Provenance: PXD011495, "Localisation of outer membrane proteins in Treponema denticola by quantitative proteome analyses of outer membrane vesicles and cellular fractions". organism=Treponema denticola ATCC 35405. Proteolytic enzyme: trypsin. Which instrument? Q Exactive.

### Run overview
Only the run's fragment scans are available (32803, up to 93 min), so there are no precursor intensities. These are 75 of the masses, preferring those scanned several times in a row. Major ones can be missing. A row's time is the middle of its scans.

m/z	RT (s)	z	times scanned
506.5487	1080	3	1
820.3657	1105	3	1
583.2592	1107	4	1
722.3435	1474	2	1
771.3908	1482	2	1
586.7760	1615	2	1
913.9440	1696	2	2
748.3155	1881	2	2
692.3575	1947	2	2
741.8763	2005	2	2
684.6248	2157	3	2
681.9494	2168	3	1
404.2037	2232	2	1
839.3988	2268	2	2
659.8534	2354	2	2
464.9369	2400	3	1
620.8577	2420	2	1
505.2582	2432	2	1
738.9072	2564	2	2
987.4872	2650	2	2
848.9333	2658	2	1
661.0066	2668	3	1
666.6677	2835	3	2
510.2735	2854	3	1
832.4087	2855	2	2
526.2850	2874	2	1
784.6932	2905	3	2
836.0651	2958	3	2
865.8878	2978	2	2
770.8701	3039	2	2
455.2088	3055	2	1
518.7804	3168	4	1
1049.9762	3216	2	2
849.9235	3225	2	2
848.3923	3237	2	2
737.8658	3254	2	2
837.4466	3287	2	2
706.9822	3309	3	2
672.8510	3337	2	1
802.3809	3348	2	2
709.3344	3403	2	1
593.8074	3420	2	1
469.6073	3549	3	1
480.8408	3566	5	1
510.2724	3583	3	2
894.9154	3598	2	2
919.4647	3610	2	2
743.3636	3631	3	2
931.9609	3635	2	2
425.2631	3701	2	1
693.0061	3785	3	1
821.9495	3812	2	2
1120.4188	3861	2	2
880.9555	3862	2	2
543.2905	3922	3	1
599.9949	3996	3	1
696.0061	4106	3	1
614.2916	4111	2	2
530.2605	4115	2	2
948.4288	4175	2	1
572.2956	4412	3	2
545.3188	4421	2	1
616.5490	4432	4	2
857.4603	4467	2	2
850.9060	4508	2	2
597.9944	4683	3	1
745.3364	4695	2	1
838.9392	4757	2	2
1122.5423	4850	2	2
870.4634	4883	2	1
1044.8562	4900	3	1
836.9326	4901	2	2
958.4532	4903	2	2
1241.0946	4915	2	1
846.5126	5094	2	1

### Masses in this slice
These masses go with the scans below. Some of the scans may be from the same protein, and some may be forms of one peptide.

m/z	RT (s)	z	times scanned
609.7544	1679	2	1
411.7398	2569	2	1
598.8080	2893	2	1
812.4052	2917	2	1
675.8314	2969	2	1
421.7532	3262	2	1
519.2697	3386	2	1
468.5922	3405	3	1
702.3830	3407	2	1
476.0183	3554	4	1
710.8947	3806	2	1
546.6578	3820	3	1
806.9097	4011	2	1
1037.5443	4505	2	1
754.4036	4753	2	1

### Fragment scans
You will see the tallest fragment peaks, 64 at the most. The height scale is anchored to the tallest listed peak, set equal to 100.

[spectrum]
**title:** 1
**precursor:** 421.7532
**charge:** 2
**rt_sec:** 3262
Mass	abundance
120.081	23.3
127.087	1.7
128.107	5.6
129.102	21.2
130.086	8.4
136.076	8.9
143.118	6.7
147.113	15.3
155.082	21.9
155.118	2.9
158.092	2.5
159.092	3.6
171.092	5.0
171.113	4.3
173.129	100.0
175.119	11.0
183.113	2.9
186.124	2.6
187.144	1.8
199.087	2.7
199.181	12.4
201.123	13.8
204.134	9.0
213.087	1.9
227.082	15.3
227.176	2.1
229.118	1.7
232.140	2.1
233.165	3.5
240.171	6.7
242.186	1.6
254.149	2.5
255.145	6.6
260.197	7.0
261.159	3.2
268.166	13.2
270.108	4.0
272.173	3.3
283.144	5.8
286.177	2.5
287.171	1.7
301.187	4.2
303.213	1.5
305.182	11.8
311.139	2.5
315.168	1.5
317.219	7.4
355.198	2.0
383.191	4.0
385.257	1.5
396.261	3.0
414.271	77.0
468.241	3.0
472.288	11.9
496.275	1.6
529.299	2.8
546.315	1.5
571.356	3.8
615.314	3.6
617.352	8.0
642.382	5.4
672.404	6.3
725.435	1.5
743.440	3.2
Possible sequences:
1. SLLDPGIK 0.98
Peak annotations: 147.11 y1; 260.20 y2; 317.22 y3; 414.27 y4; 529.30 y5; 642.38 y6; 201.12 b2; 129.10 y1-H2O; 130.09 y1-NH3; 242.19 y2-H2O; 396.26 y4-H2O; 183.11 b2-H2O; 173.13 a2; 127.09 PG-CO internal; 143.12 GI-CO internal; 155.08 PG internal; 171.11 GI internal; 199.18 LL-CO internal; 213.09 DP internal; 227.18 LL internal; 229.12 LD internal; 268.17 PGI internal; 270.11 DPG internal; 383.19 LDPG internal

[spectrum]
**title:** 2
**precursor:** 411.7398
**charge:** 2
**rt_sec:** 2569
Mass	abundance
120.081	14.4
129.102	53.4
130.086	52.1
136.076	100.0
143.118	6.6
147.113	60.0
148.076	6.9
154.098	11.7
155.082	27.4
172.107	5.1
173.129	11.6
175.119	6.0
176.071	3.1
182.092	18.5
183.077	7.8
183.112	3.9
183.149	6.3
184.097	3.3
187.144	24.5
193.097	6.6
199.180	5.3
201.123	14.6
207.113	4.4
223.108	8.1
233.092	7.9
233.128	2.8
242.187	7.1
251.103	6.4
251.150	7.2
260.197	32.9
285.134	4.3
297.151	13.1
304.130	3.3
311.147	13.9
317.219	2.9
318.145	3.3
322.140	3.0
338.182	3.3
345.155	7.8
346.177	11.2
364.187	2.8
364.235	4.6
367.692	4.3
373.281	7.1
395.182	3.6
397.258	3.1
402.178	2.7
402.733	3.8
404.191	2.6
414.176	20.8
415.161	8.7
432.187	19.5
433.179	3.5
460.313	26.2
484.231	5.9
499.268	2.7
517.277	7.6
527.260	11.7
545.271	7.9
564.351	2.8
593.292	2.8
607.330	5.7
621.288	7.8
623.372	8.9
Possible sequences:
1. QAYSLLK 0.99
Peak annotations: 147.11 y1; 260.20 y2; 373.28 y3; 460.31 y4; 623.37 y5; 129.10 y1-H2O; 130.09 y1-NH3; 242.19 y2-H2O; 182.09 b2-H2O; 183.08 b2-NH3; 345.16 b3-H2O; 432.19 b4-H2O; 545.27 b5-H2O; 172.11 a2; 402.73 parent-H2O++; 173.13 SL-CO internal; 183.11 SL-H2O internal; 201.12 SL internal; 223.11 YS-CO internal; 233.09 YS-H2O internal; 251.10 YS internal; 304.13 AYS-H2O internal; 322.14 AYS internal; 346.18 YSL-H2O internal; 364.19 YSL internal; 136.08 Y immonium

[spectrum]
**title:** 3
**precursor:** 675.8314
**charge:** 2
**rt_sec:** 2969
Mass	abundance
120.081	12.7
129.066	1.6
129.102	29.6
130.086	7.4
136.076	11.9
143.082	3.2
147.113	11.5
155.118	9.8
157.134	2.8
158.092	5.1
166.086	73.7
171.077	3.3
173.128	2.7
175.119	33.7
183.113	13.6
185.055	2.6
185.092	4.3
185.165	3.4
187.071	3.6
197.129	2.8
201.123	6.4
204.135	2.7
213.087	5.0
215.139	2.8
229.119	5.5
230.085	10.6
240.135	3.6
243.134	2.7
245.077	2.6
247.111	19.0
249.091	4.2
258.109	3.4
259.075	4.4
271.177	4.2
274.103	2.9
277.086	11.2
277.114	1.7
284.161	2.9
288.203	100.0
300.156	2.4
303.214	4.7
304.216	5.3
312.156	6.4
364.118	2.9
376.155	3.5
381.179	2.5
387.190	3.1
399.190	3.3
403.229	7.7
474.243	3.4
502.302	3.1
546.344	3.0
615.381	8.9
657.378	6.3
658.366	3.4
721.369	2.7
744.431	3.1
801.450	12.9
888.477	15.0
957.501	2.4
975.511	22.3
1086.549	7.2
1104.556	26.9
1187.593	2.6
Possible sequences:
1. VM[Oxidation]ESSGELVDIR 0.99
Peak annotations: 175.12 y1; 288.20 y2; 403.23 y3; 502.30 y4; 615.38 y5; 744.43 y6; 801.45 y7; 888.48 y8; 975.51 y9; 1104.56 y10; 247.11 b2; 376.16 b3; 158.09 y1-NH3; 271.18 y2-NH3; 957.50 y9-H2O; 1086.55 y10-H2O; 1187.59 y11-CH4SO; 183.11 b2-CH4SO; 312.16 b3-CH4SO; 399.19 b4-CH4SO; 187.07 GE internal; 201.12 DI-CO internal; 215.14 EL-CO internal; 229.12 DI internal; 243.13 EL internal; 249.09 M[Oxidation]E-CO internal; 259.08 M[Oxidation]E-H2O internal; 274.10 SGE internal; 277.09 M[Oxidation]E internal; 300.16 GEL internal; 364.12 M[Oxidation]ES internal; 387.19 SGEL internal

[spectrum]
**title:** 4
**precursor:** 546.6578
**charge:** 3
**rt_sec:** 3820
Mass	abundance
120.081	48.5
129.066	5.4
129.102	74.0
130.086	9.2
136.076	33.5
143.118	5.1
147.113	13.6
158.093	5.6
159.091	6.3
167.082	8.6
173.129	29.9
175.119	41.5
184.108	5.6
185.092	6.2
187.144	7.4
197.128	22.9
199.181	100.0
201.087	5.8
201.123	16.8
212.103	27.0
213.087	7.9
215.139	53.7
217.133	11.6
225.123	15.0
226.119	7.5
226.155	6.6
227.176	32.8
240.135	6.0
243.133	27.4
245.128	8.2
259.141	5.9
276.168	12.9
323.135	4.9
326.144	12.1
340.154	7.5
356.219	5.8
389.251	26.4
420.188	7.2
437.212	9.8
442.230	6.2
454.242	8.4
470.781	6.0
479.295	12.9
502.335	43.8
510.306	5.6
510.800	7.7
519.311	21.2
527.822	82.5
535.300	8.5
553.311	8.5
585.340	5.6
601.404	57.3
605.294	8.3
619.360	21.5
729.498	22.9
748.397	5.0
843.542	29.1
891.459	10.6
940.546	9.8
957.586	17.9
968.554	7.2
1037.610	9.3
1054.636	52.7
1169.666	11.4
Possible sequences:
1. ILELDPNNKVILTR 0.99
Peak annotations: 175.12 y1; 276.17 y2; 389.25 y3; 502.34 y4; 601.40 y5; 729.50 y6; 843.54 y7; 957.59 y8; 479.30 y8++; 1054.64 y9; 527.82 y9++; 1169.67 y10; 585.34 y10++; 227.18 b2; 356.22 b3; 158.09 y1-NH3; 259.14 y2-NH3; 470.78 y8-NH3++; 1037.61 y9-NH3; 519.31 y9-NH3++; 891.46 b8-H2O; 199.18 a2; 184.11 PN-CO internal; 185.09 DP-CO internal; 187.14 LT-CO internal; 197.13 LT-H2O internal; 212.10 PN internal; 213.09 DP internal; 215.14 LT internal; 225.12 LE-H2O internal; 243.13 LE internal; 326.14 PNN internal; 454.24 PNNK internal; 553.31 PNNKV internal

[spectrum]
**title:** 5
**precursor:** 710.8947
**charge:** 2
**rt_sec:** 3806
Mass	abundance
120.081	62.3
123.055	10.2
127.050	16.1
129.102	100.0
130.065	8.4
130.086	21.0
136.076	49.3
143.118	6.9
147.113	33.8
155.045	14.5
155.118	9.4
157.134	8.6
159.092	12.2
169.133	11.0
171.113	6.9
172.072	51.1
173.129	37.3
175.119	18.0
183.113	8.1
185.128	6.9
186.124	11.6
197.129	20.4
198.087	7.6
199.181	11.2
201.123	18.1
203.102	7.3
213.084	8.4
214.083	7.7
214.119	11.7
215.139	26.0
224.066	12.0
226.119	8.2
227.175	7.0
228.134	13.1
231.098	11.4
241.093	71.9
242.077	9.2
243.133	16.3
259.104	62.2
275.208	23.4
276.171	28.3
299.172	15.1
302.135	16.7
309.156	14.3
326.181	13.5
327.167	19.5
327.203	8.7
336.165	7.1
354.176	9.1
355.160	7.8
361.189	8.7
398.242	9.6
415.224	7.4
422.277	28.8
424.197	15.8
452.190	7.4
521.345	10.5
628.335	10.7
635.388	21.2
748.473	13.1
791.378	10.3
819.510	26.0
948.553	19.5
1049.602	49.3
Possible sequences:
1. GNSITEAINVFKK 0.99
Peak annotations: 147.11 y1; 275.21 y2; 422.28 y3; 521.35 y4; 635.39 y5; 748.47 y6; 819.51 y7; 948.55 y8; 1049.60 y9; 172.07 b2; 259.10 b3; 129.10 y1-H2O; 130.09 y1-NH3; 155.05 b2-NH3; 241.09 b3-H2O; 242.08 b3-NH3; 354.18 b4-H2O; 355.16 b4-NH3; 157.13 AI-CO internal; 173.13 SI-CO internal; 183.11 SI-H2O internal; 185.13 AI internal; 186.12 NV-CO internal; 197.13 IT-H2O internal; 201.12 SI internal; 203.10 TE-CO internal; 214.12 NV internal; 215.14 IT internal; 228.13 IN internal; 231.10 TE internal; 276.17 FK internal; 299.17 AIN internal; 302.14 TEA internal; 327.20 INV internal; 361.19 NVF internal; 398.24 AINV internal; 120.08 F immonium

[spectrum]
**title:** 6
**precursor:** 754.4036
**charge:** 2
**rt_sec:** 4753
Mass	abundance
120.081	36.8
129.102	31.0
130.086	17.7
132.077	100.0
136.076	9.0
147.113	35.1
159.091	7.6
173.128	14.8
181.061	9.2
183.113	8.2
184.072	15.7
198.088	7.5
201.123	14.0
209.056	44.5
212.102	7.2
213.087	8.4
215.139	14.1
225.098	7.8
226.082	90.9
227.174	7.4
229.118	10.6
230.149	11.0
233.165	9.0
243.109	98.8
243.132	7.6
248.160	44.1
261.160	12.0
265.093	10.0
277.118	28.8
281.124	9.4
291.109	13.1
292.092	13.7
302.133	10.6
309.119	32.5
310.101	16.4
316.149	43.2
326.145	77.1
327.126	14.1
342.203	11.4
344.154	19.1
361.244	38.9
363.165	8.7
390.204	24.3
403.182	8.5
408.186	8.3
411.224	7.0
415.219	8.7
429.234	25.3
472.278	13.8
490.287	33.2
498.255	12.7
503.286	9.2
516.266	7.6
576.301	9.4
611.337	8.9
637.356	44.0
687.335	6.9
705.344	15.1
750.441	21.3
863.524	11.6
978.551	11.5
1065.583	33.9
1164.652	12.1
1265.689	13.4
Possible sequences:
1. NQTVSDLLFELTK 0.99
Peak annotations: 147.11 y1; 248.16 y2; 361.24 y3; 490.29 y4; 637.36 y5; 750.44 y6; 863.52 y7; 978.55 y8; 1065.58 y9; 1164.65 y10; 1265.69 y11; 243.11 b2; 344.15 b3; 129.10 y1-H2O; 130.09 y1-NH3; 230.15 y2-H2O; 472.28 y4-H2O; 225.10 b2-H2O; 226.08 b2-NH3; 326.15 b3-H2O; 327.13 b3-NH3; 173.13 TV-CO internal; 183.11 TV-H2O internal; 201.12 TV internal; 215.14 LT internal; 227.17 LL internal; 229.12 DL internal; 233.17 LF-CO internal; 243.13 EL internal; 261.16 LF internal; 277.12 FE internal; 302.13 VSD internal; 316.15 SDL internal; 342.20 DLL internal; 390.20 LFE internal; 403.18 TVSD internal; 415.22 VSDL internal; 429.23 SDLL internal; 503.29 LLFE internal; 120.08 F immonium

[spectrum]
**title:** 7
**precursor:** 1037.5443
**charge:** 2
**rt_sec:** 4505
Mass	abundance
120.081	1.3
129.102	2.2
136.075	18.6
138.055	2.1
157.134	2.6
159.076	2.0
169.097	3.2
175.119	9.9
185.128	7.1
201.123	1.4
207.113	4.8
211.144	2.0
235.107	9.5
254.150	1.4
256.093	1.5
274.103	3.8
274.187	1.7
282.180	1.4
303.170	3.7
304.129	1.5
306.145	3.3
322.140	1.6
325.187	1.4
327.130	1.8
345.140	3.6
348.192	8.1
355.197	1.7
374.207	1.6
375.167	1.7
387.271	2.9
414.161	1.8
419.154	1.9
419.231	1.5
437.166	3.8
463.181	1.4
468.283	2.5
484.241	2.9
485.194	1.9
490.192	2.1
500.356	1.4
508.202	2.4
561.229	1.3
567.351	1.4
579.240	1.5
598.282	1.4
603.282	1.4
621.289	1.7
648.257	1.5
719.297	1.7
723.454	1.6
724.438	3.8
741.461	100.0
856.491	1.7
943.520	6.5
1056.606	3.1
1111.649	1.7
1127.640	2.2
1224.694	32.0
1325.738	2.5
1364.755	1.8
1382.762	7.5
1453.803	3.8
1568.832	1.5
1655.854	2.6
Possible sequences:
1. IAYASDAGTPAISDPGSILVR 0.99
Peak annotations: 175.12 y1; 274.19 y2; 387.27 y3; 500.36 y4; 741.46 y7; 856.49 y8; 943.52 y9; 1056.61 y10; 1127.64 y11; 1224.69 y12; 1325.74 y13; 1382.76 y14; 1453.80 y15; 1568.83 y16; 1655.85 y17; 185.13 b2; 348.19 b3; 419.23 b4; 621.29 b6; 723.45 y7-H2O; 724.44 y7-NH3; 1364.76 y14-H2O; 603.28 b6-H2O; 157.13 a2; 159.08 AS internal; 169.10 PA internal; 201.12 IS internal; 207.11 AY-CO internal; 235.11 AY internal; 256.09 ASD-H2O internal; 274.10 ASD internal; 282.18 PAI internal; 304.13 YAS-H2O internal; 306.15 AYA internal; 322.14 YAS internal; 345.14 ASDA internal; 355.20 PGSI internal; 437.17 YASD internal; 468.28 PGSIL internal; 484.24 PAISD internal; 567.35 PGSILV internal; 136.08 Y immonium

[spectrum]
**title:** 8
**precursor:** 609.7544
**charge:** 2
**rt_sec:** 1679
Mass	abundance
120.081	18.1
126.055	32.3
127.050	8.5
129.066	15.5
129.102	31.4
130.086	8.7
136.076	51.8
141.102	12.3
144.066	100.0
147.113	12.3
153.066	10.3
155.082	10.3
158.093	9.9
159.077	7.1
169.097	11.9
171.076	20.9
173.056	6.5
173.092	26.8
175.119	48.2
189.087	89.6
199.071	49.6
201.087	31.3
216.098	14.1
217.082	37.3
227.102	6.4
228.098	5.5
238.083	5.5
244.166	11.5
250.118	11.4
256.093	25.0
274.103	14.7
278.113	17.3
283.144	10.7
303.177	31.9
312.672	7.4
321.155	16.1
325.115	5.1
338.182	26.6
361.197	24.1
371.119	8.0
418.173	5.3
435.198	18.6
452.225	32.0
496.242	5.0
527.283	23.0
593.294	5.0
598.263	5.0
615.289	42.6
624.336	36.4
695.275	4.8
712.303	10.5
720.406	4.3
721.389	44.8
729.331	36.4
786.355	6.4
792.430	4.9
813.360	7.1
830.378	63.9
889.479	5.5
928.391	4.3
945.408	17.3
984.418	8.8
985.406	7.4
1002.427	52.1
Possible sequences:
1. DTGDTNYNYR 0.99
Peak annotations: 175.12 y1; 338.18 y2; 452.23 y3; 615.29 y4; 729.33 y5; 830.38 y6; 945.41 y7; 1002.43 y8; 217.08 b2; 274.10 b3; 158.09 y1-NH3; 321.16 y2-NH3; 435.20 y3-NH3; 598.26 y4-NH3; 712.30 y5-NH3; 813.36 y6-NH3; 984.42 y8-H2O; 985.41 y8-NH3; 199.07 b2-H2O; 256.09 b3-H2O; 371.12 b4-H2O; 189.09 a2; 159.08 TG internal; 173.06 GD internal; 216.10 TN internal; 250.12 NY-CO internal; 278.11 NY internal; 136.08 Y immonium

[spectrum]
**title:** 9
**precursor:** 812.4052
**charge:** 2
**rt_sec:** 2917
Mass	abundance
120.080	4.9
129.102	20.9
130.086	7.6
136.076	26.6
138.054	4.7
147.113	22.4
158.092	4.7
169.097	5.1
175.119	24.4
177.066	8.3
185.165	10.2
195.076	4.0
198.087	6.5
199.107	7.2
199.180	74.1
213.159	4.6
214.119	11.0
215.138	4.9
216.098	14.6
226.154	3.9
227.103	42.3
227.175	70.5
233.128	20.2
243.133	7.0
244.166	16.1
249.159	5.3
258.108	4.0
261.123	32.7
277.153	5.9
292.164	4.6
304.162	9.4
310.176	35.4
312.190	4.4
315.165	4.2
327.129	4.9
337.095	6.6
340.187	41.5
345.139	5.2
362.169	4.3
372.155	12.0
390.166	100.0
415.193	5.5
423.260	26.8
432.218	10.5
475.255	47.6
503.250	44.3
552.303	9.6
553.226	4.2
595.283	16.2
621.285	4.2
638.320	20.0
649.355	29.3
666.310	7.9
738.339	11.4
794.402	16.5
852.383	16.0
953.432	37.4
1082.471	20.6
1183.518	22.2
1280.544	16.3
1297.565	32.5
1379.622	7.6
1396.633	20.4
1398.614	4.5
Possible sequences: unassigned

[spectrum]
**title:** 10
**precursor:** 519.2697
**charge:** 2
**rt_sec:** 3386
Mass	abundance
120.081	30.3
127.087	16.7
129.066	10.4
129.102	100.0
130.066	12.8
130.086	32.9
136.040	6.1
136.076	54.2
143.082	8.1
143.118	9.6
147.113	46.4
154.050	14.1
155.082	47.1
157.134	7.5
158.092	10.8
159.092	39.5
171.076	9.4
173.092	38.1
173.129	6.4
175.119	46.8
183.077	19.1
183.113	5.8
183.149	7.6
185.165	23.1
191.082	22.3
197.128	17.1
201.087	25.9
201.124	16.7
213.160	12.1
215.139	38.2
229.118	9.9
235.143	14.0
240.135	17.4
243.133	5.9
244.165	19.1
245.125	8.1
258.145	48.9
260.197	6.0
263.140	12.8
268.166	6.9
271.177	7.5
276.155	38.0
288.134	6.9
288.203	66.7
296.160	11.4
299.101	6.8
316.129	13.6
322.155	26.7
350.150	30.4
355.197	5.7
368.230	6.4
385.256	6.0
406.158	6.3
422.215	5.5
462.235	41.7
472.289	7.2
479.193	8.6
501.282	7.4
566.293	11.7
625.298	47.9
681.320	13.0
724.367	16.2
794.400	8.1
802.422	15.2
Possible sequences:
1. EALVYWEK 0.99
Peak annotations: 147.11 y1; 276.16 y2; 462.24 y3; 625.30 y4; 724.37 y5; 201.09 b2; 129.10 y1-H2O; 130.09 y1-NH3; 258.15 y2-H2O; 183.08 b2-H2O; 296.16 b3-H2O; 173.09 a2; 479.19 YWE internal; 136.08 Y immonium; 159.09 W immonium

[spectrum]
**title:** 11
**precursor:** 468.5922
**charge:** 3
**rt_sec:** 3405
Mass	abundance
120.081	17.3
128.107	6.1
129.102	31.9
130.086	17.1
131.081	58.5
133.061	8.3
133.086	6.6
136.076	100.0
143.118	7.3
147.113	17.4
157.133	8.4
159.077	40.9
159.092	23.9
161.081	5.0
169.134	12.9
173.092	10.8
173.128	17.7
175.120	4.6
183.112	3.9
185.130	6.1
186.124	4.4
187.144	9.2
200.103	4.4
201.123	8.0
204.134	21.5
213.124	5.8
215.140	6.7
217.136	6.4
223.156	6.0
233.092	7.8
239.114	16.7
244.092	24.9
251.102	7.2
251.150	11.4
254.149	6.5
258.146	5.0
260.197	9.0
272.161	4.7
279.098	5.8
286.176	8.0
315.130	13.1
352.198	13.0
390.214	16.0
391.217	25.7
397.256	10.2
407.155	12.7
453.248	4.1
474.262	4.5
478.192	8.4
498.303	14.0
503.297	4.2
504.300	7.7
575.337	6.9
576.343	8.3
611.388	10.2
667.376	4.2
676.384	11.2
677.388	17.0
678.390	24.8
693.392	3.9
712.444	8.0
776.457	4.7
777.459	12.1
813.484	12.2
Possible sequences:
1. YDQAITTLTHLK 0.90
Peak annotations: 147.11 y1; 260.20 y2; 397.26 y3; 498.30 y4; 611.39 y5; 813.48 y7; 279.10 b2; 407.16 b3; 478.19 b4; 129.10 y1-H2O; 130.09 y1-NH3; 251.10 a2; 286.18 AIT internal; 315.13 DQA internal; 352.20 LTH internal; 453.25 TLTH internal; 136.08 Y immonium

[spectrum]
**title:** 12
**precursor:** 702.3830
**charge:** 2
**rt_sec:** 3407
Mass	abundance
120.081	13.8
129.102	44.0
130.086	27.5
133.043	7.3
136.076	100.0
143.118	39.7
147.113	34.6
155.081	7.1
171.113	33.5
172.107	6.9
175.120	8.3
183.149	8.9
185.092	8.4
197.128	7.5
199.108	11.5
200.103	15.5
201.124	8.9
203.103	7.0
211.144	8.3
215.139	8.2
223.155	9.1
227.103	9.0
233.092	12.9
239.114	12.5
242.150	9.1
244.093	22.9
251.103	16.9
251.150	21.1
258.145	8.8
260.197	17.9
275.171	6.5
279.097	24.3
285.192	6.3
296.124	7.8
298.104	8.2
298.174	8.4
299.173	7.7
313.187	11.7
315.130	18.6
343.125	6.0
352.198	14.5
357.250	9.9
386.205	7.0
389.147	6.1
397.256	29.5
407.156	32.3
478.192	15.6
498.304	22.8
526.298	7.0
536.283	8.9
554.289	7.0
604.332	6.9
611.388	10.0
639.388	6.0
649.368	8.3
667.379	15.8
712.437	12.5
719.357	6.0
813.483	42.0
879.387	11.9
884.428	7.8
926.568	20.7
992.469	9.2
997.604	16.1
Same neutral mass as scan 11, at another charge and at about the same time. Recurring here: that scan's b3, b4, y1, y2, y3, y4, y5 and y7.
Possible sequences:
1. YDQAITTLTHLK 0.99
Peak annotations: 147.11 y1; 260.20 y2; 397.26 y3; 498.30 y4; 611.39 y5; 712.44 y6; 813.48 y7; 926.57 y8; 997.60 y9; 279.10 b2; 407.16 b3; 478.19 b4; 129.10 y1-H2O; 130.09 y1-NH3; 389.15 b3-H2O; 251.10 a2; 172.11 QA-CO internal; 185.09 TT-H2O internal; 197.13 IT-H2O internal; 200.10 QA internal; 203.10 TT internal; 215.14 IT internal; 223.16 HL-CO internal; 239.11 TH internal; 244.09 DQ internal; 251.15 HL internal; 313.19 QAI internal; 315.13 DQA internal; 352.20 LTH internal; 136.08 Y immonium

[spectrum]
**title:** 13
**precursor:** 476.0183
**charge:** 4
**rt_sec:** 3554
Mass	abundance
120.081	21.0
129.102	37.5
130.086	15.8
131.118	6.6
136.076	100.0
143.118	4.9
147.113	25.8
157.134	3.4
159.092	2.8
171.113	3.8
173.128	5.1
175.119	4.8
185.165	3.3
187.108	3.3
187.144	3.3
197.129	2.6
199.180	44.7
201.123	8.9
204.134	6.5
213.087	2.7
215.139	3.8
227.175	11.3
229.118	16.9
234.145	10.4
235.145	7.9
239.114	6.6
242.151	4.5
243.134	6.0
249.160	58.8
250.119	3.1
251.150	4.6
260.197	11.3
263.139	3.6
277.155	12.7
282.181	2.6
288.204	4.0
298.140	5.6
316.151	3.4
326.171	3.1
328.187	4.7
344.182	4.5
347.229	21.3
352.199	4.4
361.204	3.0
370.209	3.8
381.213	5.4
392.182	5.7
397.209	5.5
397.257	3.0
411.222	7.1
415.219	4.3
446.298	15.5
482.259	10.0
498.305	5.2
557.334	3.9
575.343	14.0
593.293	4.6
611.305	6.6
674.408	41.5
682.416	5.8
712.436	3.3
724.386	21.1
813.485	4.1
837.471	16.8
Relative to scan 11, the neutral mass is about 497.29 Da heavier. Shared peaks include scan 11's y1, y2, y3 and y7.
Possible sequences:
1. LQQKYDQAITTLTHLK 0.98
Peak annotations: 147.11 y1; 260.20 y2; 397.26 y3; 712.44 y6; 813.49 y7; 242.15 b2; 370.21 b3; 498.31 b4; 129.10 y1-H2O; 130.09 y1-NH3; 352.20 b3-H2O; 136.08 Y immonium

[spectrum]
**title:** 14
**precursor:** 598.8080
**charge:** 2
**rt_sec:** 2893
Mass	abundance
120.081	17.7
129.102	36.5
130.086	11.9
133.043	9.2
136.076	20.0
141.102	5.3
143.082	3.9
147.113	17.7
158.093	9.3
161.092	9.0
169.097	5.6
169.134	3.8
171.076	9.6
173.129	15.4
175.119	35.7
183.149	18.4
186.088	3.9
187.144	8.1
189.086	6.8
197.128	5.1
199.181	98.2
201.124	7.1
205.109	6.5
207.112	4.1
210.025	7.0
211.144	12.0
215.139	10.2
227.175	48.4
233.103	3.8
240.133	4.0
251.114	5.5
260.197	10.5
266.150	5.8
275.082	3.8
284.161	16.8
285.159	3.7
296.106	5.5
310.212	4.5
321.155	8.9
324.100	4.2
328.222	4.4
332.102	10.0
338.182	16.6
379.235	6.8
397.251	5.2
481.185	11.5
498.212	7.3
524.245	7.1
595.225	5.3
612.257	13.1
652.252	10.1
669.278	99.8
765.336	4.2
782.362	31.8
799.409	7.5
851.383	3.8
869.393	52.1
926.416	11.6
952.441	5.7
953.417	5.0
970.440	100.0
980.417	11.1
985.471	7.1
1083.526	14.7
Possible sequences:
1. ILTSIGNC[Carbamidomethyl]YR 0.99
Peak annotations: 175.12 y1; 338.18 y2; 498.21 y3; 612.26 y4; 669.28 y5; 782.36 y6; 869.39 y7; 970.44 y8; 1083.53 y9; 227.18 b2; 328.22 b3; 158.09 y1-NH3; 321.16 y2-NH3; 481.19 y3-NH3; 595.23 y4-NH3; 652.25 y5-NH3; 765.34 y6-NH3; 851.38 y7-H2O; 953.42 y8-NH3; 310.21 b3-H2O; 199.18 a2; 161.09 TS-CO internal; 171.08 TS-H2O internal; 173.13 SI-CO internal; 187.14 LT-CO internal; 189.09 TS internal; 197.13 LT-H2O internal; 201.12 SI internal; 215.14 LT internal; 275.08 NC[Carbamidomethyl] internal; 296.11 C[Carbamidomethyl]Y-CO internal; 324.10 C[Carbamidomethyl]Y internal; 332.10 GNC[Carbamidomethyl] internal; 133.04 C(cam) immonium; 136.08 Y immonium

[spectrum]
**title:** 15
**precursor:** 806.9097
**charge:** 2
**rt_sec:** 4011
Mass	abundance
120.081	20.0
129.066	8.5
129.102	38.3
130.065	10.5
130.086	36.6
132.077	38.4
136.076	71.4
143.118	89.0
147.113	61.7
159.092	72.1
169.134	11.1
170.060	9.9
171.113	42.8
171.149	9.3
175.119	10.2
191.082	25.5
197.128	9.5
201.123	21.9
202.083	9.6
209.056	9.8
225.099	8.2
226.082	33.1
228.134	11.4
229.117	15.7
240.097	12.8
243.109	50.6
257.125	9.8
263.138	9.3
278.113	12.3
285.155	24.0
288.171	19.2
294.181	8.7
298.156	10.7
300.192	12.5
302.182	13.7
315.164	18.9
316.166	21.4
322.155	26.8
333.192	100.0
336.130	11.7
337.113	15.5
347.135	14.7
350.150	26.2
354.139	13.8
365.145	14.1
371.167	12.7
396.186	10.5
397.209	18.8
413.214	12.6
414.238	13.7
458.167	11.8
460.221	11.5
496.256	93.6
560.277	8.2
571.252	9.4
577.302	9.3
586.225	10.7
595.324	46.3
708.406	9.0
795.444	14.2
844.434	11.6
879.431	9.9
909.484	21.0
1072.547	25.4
Possible sequences:
1. GLNQQYNSIVYWK 0.99
Peak annotations: 147.11 y1; 333.19 y2; 496.26 y3; 595.32 y4; 708.41 y5; 795.44 y6; 909.48 y7; 1072.55 y8; 171.11 b2; 285.16 b3; 413.21 b4; 129.10 y1-H2O; 130.09 y1-NH3; 316.17 y2-NH3; 396.19 b4-NH3; 143.12 a2; 201.12 SI internal; 202.08 NS internal; 228.13 LN internal; 243.11 NQ internal; 257.13 QQ internal; 263.14 VY internal; 278.11 YN internal; 300.19 SIV internal; 315.16 NSI internal; 322.16 YW-CO internal; 347.14 YNS-H2O internal; 350.15 YW internal; 365.15 YNS internal; 371.17 NQQ internal; 136.08 Y immonium; 159.09 W immonium

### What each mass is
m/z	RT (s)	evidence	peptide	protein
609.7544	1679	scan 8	DTGDTNYNYR	TPR domain protein (Q73KZ4)
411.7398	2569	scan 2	QAYSLLK	TPR domain protein (Q73KZ4)
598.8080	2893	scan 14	ILTSIGNC[Carbamidomethyl]YR	TPR domain protein (Q73KZ4)
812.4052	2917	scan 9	not assigned	-
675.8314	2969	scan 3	VM[Oxidation]ESSGELVDIR	TPR domain protein (Q73KZ4)
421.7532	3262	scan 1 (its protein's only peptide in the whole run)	SLLDPGIK	cobQ (rests on one peptide)
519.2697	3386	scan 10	EALVYWEK	TPR domain protein (Q73KZ4)
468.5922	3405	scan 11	YDQAITTLTHLK	TPR domain protein (Q73KZ4)
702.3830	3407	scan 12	YDQAITTLTHLK	TPR domain protein (Q73KZ4)
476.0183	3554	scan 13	LQQKYDQAITTLTHLK	TPR domain protein (Q73KZ4)
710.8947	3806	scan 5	GNSITEAINVFKK	TPR domain protein (Q73KZ4)
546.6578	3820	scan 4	ILELDPNNKVILTR	TPR domain protein (Q73KZ4)
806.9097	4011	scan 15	GLNQQYNSIVYWK	TPR domain protein (Q73KZ4)
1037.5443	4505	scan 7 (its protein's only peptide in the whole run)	IAYASDAGTPAISDPGSILVR	rsmI (rests on one peptide)
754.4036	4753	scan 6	NQTVSDLLFELTK	TPR domain protein (Q73KZ4)

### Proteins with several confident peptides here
- Scans 2, 3, 4, 5, 6, 8, 10, 11, 12, 13, 14 and 15: 11 peptides of TPR domain protein (TDE_2073, Q73KZ4). These scans cover residues 66-85, 214-243, 278-290, 292-305, 345-370 and 402-414 of its 417 residues.